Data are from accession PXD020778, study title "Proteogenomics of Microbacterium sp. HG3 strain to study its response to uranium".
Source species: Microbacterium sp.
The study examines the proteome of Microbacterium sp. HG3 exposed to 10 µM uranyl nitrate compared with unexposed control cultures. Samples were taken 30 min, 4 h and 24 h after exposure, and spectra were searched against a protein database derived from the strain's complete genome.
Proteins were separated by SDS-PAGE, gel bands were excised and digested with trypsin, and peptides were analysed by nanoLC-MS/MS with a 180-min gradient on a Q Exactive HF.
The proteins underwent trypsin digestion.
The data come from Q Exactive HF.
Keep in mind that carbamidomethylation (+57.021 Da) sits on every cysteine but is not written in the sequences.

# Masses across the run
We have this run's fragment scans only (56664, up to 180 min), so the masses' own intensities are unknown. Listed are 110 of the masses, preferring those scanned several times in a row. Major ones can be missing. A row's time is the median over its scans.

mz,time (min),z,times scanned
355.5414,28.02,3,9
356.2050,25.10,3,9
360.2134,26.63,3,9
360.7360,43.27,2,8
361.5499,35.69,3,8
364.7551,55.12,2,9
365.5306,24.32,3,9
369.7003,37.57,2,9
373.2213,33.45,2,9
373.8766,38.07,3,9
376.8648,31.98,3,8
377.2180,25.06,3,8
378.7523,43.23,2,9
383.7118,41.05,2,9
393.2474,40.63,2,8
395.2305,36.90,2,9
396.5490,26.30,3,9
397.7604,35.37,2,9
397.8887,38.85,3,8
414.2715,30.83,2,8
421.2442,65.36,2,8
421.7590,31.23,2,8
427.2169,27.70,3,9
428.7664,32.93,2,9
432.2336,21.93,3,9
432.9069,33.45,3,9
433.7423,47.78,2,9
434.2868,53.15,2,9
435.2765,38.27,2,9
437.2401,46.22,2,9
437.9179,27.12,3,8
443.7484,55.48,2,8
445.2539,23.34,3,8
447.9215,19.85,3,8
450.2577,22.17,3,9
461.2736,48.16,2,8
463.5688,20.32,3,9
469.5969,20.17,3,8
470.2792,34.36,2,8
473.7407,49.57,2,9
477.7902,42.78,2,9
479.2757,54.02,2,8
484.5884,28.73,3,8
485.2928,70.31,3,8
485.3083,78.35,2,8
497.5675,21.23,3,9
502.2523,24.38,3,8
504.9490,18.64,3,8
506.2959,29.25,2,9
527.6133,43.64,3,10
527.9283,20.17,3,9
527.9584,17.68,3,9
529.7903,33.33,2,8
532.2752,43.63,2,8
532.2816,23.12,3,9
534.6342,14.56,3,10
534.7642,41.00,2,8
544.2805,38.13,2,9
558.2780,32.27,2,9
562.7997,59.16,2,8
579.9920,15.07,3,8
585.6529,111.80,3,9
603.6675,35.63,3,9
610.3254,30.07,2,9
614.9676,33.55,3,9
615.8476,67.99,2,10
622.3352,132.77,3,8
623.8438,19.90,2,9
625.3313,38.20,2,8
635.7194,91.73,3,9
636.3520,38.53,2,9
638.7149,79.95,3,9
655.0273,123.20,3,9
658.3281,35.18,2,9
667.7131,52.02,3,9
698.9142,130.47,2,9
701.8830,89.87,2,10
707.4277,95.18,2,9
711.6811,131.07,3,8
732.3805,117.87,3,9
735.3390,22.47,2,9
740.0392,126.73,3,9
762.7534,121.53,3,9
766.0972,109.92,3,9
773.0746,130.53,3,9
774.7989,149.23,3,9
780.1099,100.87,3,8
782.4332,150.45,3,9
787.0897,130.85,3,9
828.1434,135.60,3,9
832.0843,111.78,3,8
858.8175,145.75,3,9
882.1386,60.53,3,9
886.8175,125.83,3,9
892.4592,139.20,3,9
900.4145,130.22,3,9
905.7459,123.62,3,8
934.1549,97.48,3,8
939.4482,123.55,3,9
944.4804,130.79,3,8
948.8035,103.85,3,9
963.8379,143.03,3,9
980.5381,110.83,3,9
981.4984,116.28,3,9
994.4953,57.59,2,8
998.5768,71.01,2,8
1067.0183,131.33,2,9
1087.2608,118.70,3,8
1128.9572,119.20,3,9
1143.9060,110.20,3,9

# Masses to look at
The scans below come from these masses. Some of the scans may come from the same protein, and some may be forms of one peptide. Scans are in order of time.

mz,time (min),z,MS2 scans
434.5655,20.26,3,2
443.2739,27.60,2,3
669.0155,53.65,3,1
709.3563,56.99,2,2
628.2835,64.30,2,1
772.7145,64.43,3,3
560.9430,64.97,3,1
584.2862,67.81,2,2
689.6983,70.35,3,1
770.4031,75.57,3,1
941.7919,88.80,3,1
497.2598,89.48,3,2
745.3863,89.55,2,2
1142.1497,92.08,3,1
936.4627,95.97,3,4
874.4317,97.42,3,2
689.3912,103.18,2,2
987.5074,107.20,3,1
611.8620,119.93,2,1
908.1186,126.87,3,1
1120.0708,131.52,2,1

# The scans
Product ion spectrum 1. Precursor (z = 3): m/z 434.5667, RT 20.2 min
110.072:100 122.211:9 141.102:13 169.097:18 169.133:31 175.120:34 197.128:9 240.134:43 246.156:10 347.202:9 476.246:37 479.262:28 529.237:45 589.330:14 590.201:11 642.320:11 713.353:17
Assignment: REGADIAIETAR (99%)
Identified fragments: [(175.120, "y1"), (246.156, "y2"), (347.202, "y3"), (476.246, "y4"), (529.237, "b5"), (589.330, "y5"), (642.320, "b6"), (713.353, "b7")]

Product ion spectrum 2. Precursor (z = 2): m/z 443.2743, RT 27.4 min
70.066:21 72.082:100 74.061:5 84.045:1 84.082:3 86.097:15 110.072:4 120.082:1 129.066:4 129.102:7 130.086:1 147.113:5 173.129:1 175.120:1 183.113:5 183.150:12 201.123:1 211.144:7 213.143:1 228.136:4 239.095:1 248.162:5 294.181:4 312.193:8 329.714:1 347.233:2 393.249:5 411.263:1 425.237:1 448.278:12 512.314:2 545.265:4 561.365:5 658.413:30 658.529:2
Assignment: AGVPITVTK (99%)
Identified fragments: [(70.066, "imm P"), (72.082, "imm V"), (74.061, "imm T"), (84.082, "imm K-NH3"), (86.097, "imm L/I"), (129.066, "b2"), (129.102, "y1-H2O"), (130.086, "y1-NH3"), (147.113, "y1"), (173.129, "int(TV-CO)"), (183.113, "int(TV-H2O)"), (183.150, "int(PI-CO)"), (201.123, "int(TV)"), (211.144, "int(PI)"), (228.136, "b3"), (248.162, "y2"), (294.181, "int(PIT-H2O)"), (312.193, "int(PIT)"), (329.714, "y6^2"), (347.233, "y3"), (411.263, "int(VPIT)"), (448.278, "y4"), (512.314, "int(PITVT)"), (561.365, "y5"), (658.413, "y6")]

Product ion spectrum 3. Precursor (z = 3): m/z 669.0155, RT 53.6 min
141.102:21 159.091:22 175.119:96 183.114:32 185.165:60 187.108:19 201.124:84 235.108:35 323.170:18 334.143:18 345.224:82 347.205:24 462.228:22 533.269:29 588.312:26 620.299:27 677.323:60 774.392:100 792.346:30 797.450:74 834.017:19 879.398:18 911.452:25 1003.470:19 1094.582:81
Assignment: IADRVLEPAEHWQDGLR (90%)
Identified fragments: [(159.091, "imm W"), (175.119, "y1"), (345.224, "y3"), (588.312, "y5"), (774.392, "y6"), (797.450, "b7"), (911.452, "y7"), (1094.582, "b10")]

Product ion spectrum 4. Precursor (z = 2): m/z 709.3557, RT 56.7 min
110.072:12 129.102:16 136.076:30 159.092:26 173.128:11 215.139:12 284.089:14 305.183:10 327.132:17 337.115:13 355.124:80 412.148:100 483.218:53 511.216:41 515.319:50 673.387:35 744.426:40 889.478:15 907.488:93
Assignment: [Gln->pyro-Glu]-QDGAGVYAGTPIGTK (90%)
Identified fragments: [(129.102, "y1-H2O"), (136.076, "imm Y"), (284.089, "b3"), (305.183, "y3"), (327.132, "a4"), (337.115, "b4-H2O"), (355.124, "b4"), (412.148, "b5"), (483.218, "a6"), (511.216, "b6"), (515.319, "y5"), (673.387, "y7"), (744.426, "y8"), (889.478, "y9-H2O"), (907.488, "y9")]

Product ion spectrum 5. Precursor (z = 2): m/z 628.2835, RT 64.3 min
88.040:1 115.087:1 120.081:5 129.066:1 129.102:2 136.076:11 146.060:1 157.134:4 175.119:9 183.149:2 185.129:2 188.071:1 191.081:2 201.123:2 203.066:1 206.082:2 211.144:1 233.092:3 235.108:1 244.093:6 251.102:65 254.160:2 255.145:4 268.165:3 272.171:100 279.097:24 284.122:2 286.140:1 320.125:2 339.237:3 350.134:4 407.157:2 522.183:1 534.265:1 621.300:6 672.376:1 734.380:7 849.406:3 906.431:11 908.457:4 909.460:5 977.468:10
Assignment: DYAGDLSFDPR (99%)
Identified fragments: [(88.040, "a1"), (120.081, "imm F"), (129.066, "int(AG)"), (136.076, "imm Y"), (175.119, "y1"), (201.123, "int(LS)"), (235.108, "int(YA)"), (244.093, "int(AGD)"), (251.102, "a2"), (254.160, "y2-H2O"), (255.145, "y2-NH3"), (272.171, "y2"), (279.097, "b2"), (286.140, "int(GDL)"), (350.134, "b3"), (407.157, "b4"), (522.183, "b5"), (534.265, "y4"), (621.300, "y5"), (734.380, "y6"), (849.406, "y7"), (906.431, "y8"), (977.468, "y9")]

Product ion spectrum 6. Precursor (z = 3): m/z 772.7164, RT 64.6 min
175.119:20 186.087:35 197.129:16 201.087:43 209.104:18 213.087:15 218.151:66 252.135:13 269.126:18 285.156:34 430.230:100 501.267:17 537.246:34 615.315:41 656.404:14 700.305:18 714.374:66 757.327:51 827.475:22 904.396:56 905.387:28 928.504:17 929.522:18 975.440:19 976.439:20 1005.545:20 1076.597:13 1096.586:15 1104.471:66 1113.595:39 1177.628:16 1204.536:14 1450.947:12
Assignment: HAEQAYGFAEVGQTIVNAPDAK (99%)
Identified fragments: [(186.087, "int(GQ)"), (201.087, "int(AE)"), (209.104, "b2"), (213.087, "int(PD)"), (218.151, "y2"), (269.126, "b5^2"), (285.156, "int(VGQ)"), (430.230, "y4"), (501.267, "y5"), (537.246, "b5"), (615.315, "y6"), (700.305, "b6"), (714.374, "y7"), (757.327, "b7"), (827.475, "y8"), (904.396, "b8"), (928.504, "y9"), (975.440, "b9"), (976.439, "b9 iso1"), (1104.471, "b10"), (1113.595, "y11")]

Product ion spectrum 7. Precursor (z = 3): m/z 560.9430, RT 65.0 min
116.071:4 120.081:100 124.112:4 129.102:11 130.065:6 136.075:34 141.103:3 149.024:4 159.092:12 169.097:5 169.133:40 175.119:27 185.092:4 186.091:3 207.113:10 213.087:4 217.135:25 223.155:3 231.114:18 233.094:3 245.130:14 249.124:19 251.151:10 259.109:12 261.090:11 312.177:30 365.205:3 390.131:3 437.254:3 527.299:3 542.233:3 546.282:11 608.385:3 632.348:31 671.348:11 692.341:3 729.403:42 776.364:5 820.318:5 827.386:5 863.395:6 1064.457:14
Assignment: HLSVYAFSTENWAR (99%)
Identified fragments: [(120.081, "imm F"), (136.075, "imm Y"), (159.092, "imm W"), (175.119, "y1"), (223.155, "a2"), (251.151, "b2"), (437.254, "b4"), (546.282, "y4"), (671.348, "b6"), (776.364, "y6"), (863.395, "y7")]

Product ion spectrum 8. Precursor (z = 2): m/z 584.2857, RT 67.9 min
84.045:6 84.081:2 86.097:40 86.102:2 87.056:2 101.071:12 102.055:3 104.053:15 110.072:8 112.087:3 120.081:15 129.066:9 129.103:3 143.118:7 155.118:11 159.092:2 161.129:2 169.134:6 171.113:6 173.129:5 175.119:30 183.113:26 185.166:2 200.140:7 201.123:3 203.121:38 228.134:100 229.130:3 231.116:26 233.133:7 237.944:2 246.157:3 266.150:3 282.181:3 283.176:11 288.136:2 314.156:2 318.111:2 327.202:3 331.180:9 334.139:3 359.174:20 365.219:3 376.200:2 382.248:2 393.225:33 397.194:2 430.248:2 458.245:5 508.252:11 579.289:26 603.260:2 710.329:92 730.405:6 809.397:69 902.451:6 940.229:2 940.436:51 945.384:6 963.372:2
Assignment: GAVMVMADFAR (99%)
Identified fragments: [(101.071, "a2"), (104.053, "imm M"), (112.087, "imm R-NH3"), (120.081, "imm F"), (129.066, "b2"), (143.118, "int(AV-CO)"), (171.113, "int(AV)"), (175.119, "y1"), (200.140, "a3"), (203.121, "int(VM-CO)"), (228.134, "b3"), (229.130, "y2-NH3"), (231.116, "int(VM)"), (246.157, "y2"), (318.111, "int(MAD)"), (331.180, "a4"), (334.139, "int(ADF)"), (359.174, "b4"), (376.200, "y3-NH3"), (393.225, "y3"), (430.248, "a5"), (458.245, "b5"), (508.252, "y4"), (579.289, "y5"), (710.329, "y6"), (809.397, "y7"), (940.436, "y8")]

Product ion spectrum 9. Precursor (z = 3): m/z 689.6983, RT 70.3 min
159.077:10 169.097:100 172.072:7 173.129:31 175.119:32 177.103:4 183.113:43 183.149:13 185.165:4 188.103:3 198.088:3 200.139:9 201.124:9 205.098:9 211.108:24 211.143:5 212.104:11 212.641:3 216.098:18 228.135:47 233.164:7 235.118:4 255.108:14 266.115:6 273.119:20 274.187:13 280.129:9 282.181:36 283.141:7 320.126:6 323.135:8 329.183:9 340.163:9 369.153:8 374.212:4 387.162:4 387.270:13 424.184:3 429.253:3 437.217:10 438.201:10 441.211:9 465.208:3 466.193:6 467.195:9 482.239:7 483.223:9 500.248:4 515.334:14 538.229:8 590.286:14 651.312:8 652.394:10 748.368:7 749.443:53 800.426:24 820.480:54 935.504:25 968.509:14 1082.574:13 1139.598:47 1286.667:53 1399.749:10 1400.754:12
Assignment: LNTGNPAIFGFDAPHQIVR (99%)
Identified fragments: [(159.077, "int(TG)"), (169.097, "int(PA)"), (172.072, "int(GN)"), (175.119, "y1"), (177.103, "int(FG-CO)"), (188.103, "int(NT-CO)"), (198.088, "int(NT-H2O)"), (200.139, "a2"), (205.098, "int(FG)"), (211.108, "b2-NH3"), (212.104, "int(NP)"), (216.098, "int(NT)"), (228.135, "b2"), (235.118, "int(PH)"), (255.108, "int(NTG-H2O)"), (273.119, "int(NTG)"), (274.187, "y2"), (282.181, "int(PAI)"), (283.141, "int(NPA)"), (320.126, "int(GFD)"), (329.183, "b3"), (340.163, "int(GNPA)"), (387.162, "int(NTGN)"), (387.270, "y3"), (429.253, "int(PAIF)"), (467.195, "int(FGFD)"), (482.239, "b5-H2O"), (483.223, "b5-NH3"), (500.248, "b5"), (515.334, "y4"), (651.312, "b7-NH3"), (652.394, "y5"), (749.443, "y6"), (820.480, "y7"), (935.504, "y8"), (1082.574, "y9"), (1139.598, "y10"), (1286.667, "y11"), (1399.749, "y12"), (1400.754, "y12 iso1")]

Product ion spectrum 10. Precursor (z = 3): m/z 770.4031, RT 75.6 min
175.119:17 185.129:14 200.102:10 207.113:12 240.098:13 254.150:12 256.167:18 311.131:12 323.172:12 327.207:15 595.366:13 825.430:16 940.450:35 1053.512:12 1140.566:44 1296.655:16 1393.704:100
Assignment: YAQQALAAVPGVSLDDDAVHLR (90%)
Identified fragments: [(175.119, "y1"), (185.129, "int(AL)"), (200.102, "int(AQ)"), (207.113, "a2"), (254.150, "int(VPG)"), (256.167, "int(ALA)"), (595.366, "y5"), (825.430, "y7"), (940.450, "y8"), (1140.566, "y10"), (1296.655, "y12"), (1393.704, "y13")]

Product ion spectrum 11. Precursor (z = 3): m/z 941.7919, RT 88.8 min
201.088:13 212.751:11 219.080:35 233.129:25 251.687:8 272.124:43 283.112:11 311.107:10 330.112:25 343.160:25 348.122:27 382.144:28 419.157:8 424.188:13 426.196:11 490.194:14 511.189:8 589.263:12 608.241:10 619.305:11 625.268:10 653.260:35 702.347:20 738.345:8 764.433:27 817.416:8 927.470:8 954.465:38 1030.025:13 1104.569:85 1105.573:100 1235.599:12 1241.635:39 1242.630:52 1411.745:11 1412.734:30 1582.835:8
Assignment: AAEAM[Oxidation]YIPYSEGLGIHPQDSLFLER (90%)
Identified fragments: [(272.124, "b3"), (330.112, "int(EAM[Oxidation]-H2O)"), (343.160, "b4"), (348.122, "int(EAM[Oxidation])"), (382.144, "int(AM[Oxidation]Y)"), (419.157, "int(AEAM[Oxidation])"), (424.188, "int(M[Oxidation]YI)"), (426.196, "b5-CH4SO"), (490.194, "b5"), (511.189, "int(EAM[Oxidation]Y)"), (589.263, "b6-CH4SO"), (625.268, "a6"), (653.260, "b6"), (702.347, "b7-CH4SO"), (764.433, "y6"), (1104.569, "y9"), (1105.573, "y9 iso1"), (1241.635, "y10"), (1242.630, "y10 iso1"), (1411.745, "y12")]

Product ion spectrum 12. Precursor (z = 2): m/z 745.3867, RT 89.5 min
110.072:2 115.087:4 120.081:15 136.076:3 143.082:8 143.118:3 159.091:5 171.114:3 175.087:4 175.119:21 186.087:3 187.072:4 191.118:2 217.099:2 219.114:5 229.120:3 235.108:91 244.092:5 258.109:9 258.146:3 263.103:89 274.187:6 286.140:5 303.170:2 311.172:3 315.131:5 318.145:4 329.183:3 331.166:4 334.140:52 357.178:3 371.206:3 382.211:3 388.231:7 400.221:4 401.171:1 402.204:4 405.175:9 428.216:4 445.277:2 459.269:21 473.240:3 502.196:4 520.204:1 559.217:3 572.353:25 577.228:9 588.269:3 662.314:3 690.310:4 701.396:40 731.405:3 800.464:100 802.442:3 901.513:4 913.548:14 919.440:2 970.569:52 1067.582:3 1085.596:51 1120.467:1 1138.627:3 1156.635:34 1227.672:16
Assignment: DFAADGIVEIANVR (99%)
Identified fragments: [(115.087, "int(AA-CO)"), (120.081, "imm F"), (143.082, "int(AA)"), (143.118, "int(GI-CO)"), (171.114, "int(GI)"), (175.119, "y1"), (186.087, "int(AN)"), (187.072, "int(AD)"), (191.118, "int(FA-CO)"), (219.114, "int(FA)"), (229.120, "int(VE)"), (235.108, "a2"), (244.092, "int(ADG)"), (258.109, "int(AAD)"), (263.103, "b2"), (274.187, "y2"), (286.140, "int(DGI)"), (315.131, "int(AADG)"), (334.140, "b3"), (357.178, "int(ADGI)"), (371.206, "y3-NH3"), (388.231, "y3"), (405.175, "b4"), (428.216, "int(EIAN)"), (459.269, "y4"), (502.196, "b5-H2O"), (520.204, "b5"), (559.217, "b6-H2O"), (572.353, "y5"), (577.228, "b6"), (662.314, "a7"), (690.310, "b7"), (701.396, "y6"), (800.464, "y7"), (913.548, "y8"), (970.569, "y9"), (1067.582, "y10-H2O"), (1085.596, "y10"), (1138.627, "y11-H2O"), (1156.635, "y11"), (1227.672, "y12")]
Probably co-isolated: SGETEDTTIADLVVATNAGQIK [z=3] - y4 445.277, y7 731.405, y8 802.442, y9 901.513, b11 1120.467

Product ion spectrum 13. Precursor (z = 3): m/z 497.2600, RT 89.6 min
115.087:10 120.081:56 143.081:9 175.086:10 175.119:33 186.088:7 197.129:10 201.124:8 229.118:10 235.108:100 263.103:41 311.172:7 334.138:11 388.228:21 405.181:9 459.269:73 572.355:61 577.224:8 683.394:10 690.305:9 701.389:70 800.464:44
Same neutral mass as scan 12, at another charge and at about the same time. The peaks in common include that scan's b6, b7, y1, y3, y4, y5, y6 and y7.
Assignment: DFAADGIVEIANVR (99%)
Identified fragments: [(115.087, "int(AA-CO)"), (120.081, "imm F"), (143.081, "int(AA)"), (175.119, "y1"), (186.088, "int(AN)"), (201.124, "int(VE-CO)"), (229.118, "int(VE)"), (235.108, "a2"), (263.103, "b2"), (334.138, "b3"), (388.228, "y3"), (405.181, "b4"), (459.269, "y4"), (572.355, "y5"), (577.224, "b6"), (683.394, "y6-H2O"), (690.305, "b7"), (701.389, "y6"), (800.464, "y7")]

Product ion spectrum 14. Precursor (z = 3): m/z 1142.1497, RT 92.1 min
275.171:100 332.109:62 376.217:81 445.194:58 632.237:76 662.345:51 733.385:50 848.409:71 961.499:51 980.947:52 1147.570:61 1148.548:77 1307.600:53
Assignment: CEQDVDTTSDTYSEDLQQCWLDATNATGAK with an M+2 precursor (85%)
Identified fragments: [(275.171, "y3"), (332.109, "int(SED)"), (376.217, "y4"), (445.194, "int(SEDL)"), (632.237, "b5"), (662.345, "y7"), (733.385, "y8"), (848.409, "y9"), (961.499, "y10"), (1147.570, "y11"), (1307.600, "y12")]

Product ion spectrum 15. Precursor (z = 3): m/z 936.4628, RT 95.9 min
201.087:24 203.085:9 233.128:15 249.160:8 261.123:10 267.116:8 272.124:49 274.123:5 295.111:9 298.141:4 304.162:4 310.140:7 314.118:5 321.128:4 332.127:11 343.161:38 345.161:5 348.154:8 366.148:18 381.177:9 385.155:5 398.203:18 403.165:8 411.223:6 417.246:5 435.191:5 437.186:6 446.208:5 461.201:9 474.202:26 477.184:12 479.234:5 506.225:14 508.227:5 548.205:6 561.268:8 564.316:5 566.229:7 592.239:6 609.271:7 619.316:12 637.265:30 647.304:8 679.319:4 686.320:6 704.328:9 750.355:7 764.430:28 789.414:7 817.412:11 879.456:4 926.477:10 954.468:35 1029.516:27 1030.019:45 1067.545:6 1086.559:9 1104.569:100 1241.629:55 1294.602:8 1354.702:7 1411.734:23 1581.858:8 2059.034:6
Compared with scan 11, the neutral mass is about 15.99 Da lighter. Shared peaks include that scan's b3, b4, y6, y9, y10 and y12. Moved by the same mass: that scan's b5 to 474.202, b6 to 637.265.
Assignment: AAEAMYIPYSEGLGIHPQDSLFLER (98%)
Identified fragments: [(201.087, "int(AE)"), (203.085, "int(AM)"), (233.128, "int(PY-CO)"), (261.123, "int(PY)"), (267.116, "int(MY-CO)"), (272.124, "b3"), (295.111, "int(MY)"), (304.162, "y2"), (314.118, "int(EAM-H2O)"), (332.127, "int(EAM)"), (343.161, "b4"), (348.154, "int(PYS)"), (366.148, "int(AMY)"), (403.165, "int(AEAM)"), (417.246, "y3"), (446.208, "a5"), (474.202, "b5"), (479.234, "int(AMYI)"), (564.316, "y4"), (609.271, "a6"), (637.265, "b6"), (647.304, "int(PYSEGL)"), (750.355, "b7"), (764.430, "y6"), (879.456, "y7"), (1029.516, "y18^2"), (1030.019, "y18^2 iso1"), (1086.559, "y9-H2O"), (1104.569, "y9"), (1241.629, "y10"), (1354.702, "y11"), (1411.734, "y12")]

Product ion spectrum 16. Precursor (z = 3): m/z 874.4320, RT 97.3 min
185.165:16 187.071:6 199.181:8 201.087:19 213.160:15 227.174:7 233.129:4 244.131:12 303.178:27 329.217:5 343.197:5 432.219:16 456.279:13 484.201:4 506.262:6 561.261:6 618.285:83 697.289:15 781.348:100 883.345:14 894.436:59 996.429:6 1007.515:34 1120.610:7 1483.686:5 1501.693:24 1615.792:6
Assignment: VLSGVYPYGTYDGEILLYGEEQR (50%) or VLSGVYPYGSYEGEILLYGEEQR (40%)
Different peptides fit this precursor.
Identified fragments (top candidate): [(185.165, "a2"), (187.071, "int(GE)"), (199.181, "int(IL-CO)"), (213.160, "b2"), (227.174, "int(IL)"), (244.131, "int(SGV)"), (303.178, "y2"), (432.219, "y3"), (456.279, "b5"), (561.261, "y4"), (618.285, "y5"), (697.289, "int(PYGTYD)"), (781.348, "y6"), (894.436, "y7"), (1007.515, "y8"), (1120.610, "y9"), (1483.686, "b14-H2O"), (1501.693, "b14")]

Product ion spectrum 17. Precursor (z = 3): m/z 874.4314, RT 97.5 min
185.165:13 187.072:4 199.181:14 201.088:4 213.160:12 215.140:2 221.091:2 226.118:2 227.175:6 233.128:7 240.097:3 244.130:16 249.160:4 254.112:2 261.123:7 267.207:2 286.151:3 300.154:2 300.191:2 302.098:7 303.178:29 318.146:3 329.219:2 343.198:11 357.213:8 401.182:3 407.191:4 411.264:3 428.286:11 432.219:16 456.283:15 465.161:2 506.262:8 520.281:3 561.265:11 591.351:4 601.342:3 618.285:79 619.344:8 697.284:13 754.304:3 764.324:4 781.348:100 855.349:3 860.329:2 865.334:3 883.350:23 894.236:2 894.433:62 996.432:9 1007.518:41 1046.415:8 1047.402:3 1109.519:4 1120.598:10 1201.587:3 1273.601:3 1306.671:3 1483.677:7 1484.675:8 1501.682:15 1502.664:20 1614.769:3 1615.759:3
Assignment: VLSGVYPYGTYDGEILLYGEEQR (45%) or VLSGVYPYGSYEGEILLYGEEQR (45%)
Different peptides fit this precursor.
Identified fragments (top candidate): [(185.165, "a2"), (187.072, "int(GE)"), (199.181, "int(IL-CO)"), (213.160, "b2"), (221.091, "int(YG)"), (226.118, "int(SGV-H2O)"), (227.175, "int(IL)"), (233.128, "int(YP-CO)"), (244.130, "int(SGV)"), (261.123, "int(YP)"), (286.151, "y2-NH3"), (300.154, "int(GEI)"), (300.191, "b3"), (302.098, "int(DGE)"), (303.178, "y2"), (318.146, "int(PYG)"), (329.219, "a4"), (357.213, "b4"), (407.191, "int(SGVY)"), (428.286, "a5"), (432.219, "y3"), (456.283, "b5"), (465.161, "int(YDGE)"), (561.265, "y4"), (591.351, "a6"), (601.342, "b6-H2O"), (618.285, "y5"), (619.344, "b6"), (697.284, "int(PYGTYD)"), (764.324, "y6-NH3"), (781.348, "y6"), (894.433, "y7"), (1007.518, "y8"), (1120.598, "y9"), (1306.671, "y11"), (1483.677, "b14-H2O"), (1484.675, "b14-H2O iso1"), (1501.682, "b14"), (1614.769, "b15"), (1615.759, "b15 iso1")]

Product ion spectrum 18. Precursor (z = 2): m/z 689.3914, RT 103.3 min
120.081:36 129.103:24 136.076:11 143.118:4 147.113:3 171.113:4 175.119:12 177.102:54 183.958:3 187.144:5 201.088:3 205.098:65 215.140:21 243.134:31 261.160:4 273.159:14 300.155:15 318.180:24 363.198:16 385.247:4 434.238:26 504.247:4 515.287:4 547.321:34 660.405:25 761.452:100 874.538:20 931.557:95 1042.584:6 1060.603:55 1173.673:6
Assignment: GFIEGITLLASTR (50%) or GFLEGITLLASTR (50%)
The sequence fits with Ile and with Leu.
Identified fragments (top candidate): [(120.081, "imm F"), (143.118, "int(GI-CO)"), (171.113, "int(GI)"), (175.119, "y1"), (177.102, "a2"), (187.144, "int(IT-CO)"), (205.098, "b2"), (215.140, "int(IT)"), (243.134, "int(IE)"), (261.160, "int(FI)"), (300.155, "int(IEG)"), (318.180, "b3"), (363.198, "y3"), (385.247, "int(GITL)"), (434.238, "y4"), (504.247, "b5"), (547.321, "y5"), (660.405, "y6"), (761.452, "y7"), (874.538, "y8"), (931.557, "y9"), (1042.584, "y10-H2O"), (1060.603, "y10")]

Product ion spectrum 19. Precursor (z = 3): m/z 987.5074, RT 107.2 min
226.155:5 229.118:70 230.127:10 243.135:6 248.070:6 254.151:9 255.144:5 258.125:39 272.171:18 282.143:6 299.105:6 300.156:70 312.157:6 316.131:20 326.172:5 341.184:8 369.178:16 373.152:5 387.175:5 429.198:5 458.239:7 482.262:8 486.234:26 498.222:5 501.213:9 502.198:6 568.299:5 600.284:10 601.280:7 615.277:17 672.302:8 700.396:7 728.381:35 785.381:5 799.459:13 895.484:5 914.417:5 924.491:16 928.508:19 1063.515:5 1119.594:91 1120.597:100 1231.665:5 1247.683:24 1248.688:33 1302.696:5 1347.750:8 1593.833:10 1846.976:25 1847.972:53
Assignment: DIAWEGLESIPGVSCVKPQGALYAFPR (90%)
Identified fragments: [(226.155, "int(KP)"), (229.118, "b2"), (230.127, "int(AW-CO)"), (243.135, "int(LE)"), (248.070, "int(SC)"), (254.151, "int(PGV)"), (255.144, "y2-NH3"), (258.125, "int(AW)"), (272.171, "y2"), (282.143, "b3-H2O"), (300.156, "b3"), (316.131, "int(WE)"), (341.184, "int(PGVS)"), (373.152, "int(WEG)"), (429.198, "int(EGLE)"), (458.239, "a4"), (486.234, "b4"), (501.213, "int(PGVSC)"), (600.284, "int(PGVSCV)"), (615.277, "b5"), (672.302, "b6"), (785.381, "b7"), (914.417, "b8"), (1119.594, "y10"), (1120.597, "y10 iso1"), (1247.683, "y11"), (1248.688, "y11 iso1"), (1593.833, "y14"), (1846.976, "y17"), (1847.972, "y17 iso1")]

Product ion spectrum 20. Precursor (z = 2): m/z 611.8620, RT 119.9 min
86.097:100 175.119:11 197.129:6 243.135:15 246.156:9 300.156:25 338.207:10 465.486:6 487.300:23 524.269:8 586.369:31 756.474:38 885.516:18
Assignment: [Gln->pyro-Glu]-QILEGLVQIAR (99%)
Identified fragments: [(86.097, "imm L/I"), (175.119, "y1"), (197.129, "a2"), (243.135, "int(LE)"), (246.156, "y2"), (300.156, "int(LEG)"), (338.207, "b3"), (487.300, "y4"), (524.269, "b5"), (586.369, "y5"), (756.474, "y7"), (885.516, "y8")]

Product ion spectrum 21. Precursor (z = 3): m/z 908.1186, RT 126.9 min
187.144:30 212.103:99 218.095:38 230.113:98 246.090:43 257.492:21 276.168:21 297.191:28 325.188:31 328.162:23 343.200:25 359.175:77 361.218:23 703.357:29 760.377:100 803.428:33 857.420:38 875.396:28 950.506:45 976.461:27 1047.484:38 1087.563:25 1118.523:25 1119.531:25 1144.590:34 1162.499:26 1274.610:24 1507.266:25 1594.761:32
Assignment: GATLSDLLDELGETYGHFASGQVSVR (90%)
Identified fragments: [(212.103, "b3-H2O"), (230.113, "b3"), (325.188, "b4-H2O"), (343.200, "b4"), (361.218, "y3"), (803.428, "y8"), (950.506, "y9"), (976.461, "y18^2"), (1087.563, "y10"), (1144.590, "y11"), (1274.610, "b25^2"), (1594.761, "y15")]
Probably co-isolated: NMITGAAQM[Oxidation]DGAILVVAATDGPMAQTR [z=3] - b2 246.090, y2 276.168, b3 359.175, y6 703.357, y7 760.377, y10 1047.484, y11 1118.523

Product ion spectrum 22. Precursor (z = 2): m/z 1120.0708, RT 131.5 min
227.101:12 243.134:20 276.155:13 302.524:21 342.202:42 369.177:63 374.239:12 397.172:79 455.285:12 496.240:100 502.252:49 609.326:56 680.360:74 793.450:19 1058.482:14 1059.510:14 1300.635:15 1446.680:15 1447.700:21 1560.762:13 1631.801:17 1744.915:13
Assignment: [Gln->pyro-Glu]-QADVVLALFLQGNHFTPEEK (90%)
Identified fragments: [(227.101, "int(PE)"), (276.155, "y2"), (369.177, "a4"), (397.172, "b4"), (496.240, "b5"), (502.252, "y4"), (609.326, "b6"), (680.360, "b7"), (793.450, "b8"), (1058.482, "y9"), (1446.680, "y12")]

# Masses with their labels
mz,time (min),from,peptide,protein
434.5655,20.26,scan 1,REGADIAIETAR,Kojibiose phosphorylase (A0A4Y4B456)
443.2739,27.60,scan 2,AGVPITVTK,Kojibiose phosphorylase (A0A4Y4B456)
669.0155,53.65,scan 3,IADRVLEPAEHWQDGLR,Kojibiose phosphorylase (A0A4Y4B456)
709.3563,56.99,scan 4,[Gln->pyro-Glu]-QDGAGVYAGTPIGTK,Kojibiose phosphorylase (A0A4Y4B456)
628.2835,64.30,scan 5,DYAGDLSFDPR,Kojibiose phosphorylase (A0A4Y4B456)
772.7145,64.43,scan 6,HAEQAYGFAEVGQTIVNAPDAK,Kojibiose phosphorylase (A0A4Y4B456)
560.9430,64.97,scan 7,HLSVYAFSTENWAR,Isoprenyl transferase (A0AAJ5VDY4)
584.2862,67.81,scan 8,GAVMVMADFAR,hpt
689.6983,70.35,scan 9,LNTGNPAIFGFDAPHQIVR,alanine transaminase (A0AAD3ZZD8)
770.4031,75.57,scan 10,YAQQALAAVPGVSLDDDAVHLR,-
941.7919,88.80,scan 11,AAEAM[Oxidation]YIPYSEGLGIHPQDSLFLER,Kojibiose phosphorylase (A0A4Y4B456)
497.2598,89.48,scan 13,DFAADGIVEIANVR,-
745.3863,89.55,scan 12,DFAADGIVEIANVR,-
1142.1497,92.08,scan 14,CEQDVDTTSDTYSEDLQQCWLDATNATGAK with an M+2 precursor,-
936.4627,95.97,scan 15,AAEAMYIPYSEGLGIHPQDSLFLER,Kojibiose phosphorylase (A0A4Y4B456)
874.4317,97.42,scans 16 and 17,VLSGVYPYGTYDGEILLYGEEQR (only a guess),"gguA, if the peptide is right"
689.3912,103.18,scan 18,GFIEGITLLASTR (I or L uncertain),alanine transaminase (A0AAD3ZZD8)
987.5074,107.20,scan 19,DIAWEGLESIPGVSCVKPQGALYAFPR,alanine transaminase (A0AAD3ZZD8)
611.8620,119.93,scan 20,[Gln->pyro-Glu]-QILEGLVQIAR,alanine transaminase (A0AAD3ZZD8)
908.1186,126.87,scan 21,GATLSDLLDELGETYGHFASGQVSVR,-
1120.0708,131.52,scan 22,[Gln->pyro-Glu]-QADVVLALFLQGNHFTPEEK,Kojibiose phosphorylase (A0A4Y4B456)

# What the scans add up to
- Scans 1, 2, 3, 4, 5, 6, 11, 15 and 22: 8 peptides of Kojibiose phosphorylase (MLI01_04840, A0A4Y4B456, Microbacterium maritypicum). These scans cover residues 66-87, 174-188, 200-216, 265-273, 463-474, 566-590, 622-641 and 720-730 of its 834 residues.
- Scans 9, 18, 19 and 20: 4 peptides of alanine transaminase (F6W70_06010, A0AAD3ZZD8, Microbacterium maritypicum). These scans cover residues 41-59, 192-202, 267-279 and 315-341 of its 408 residues.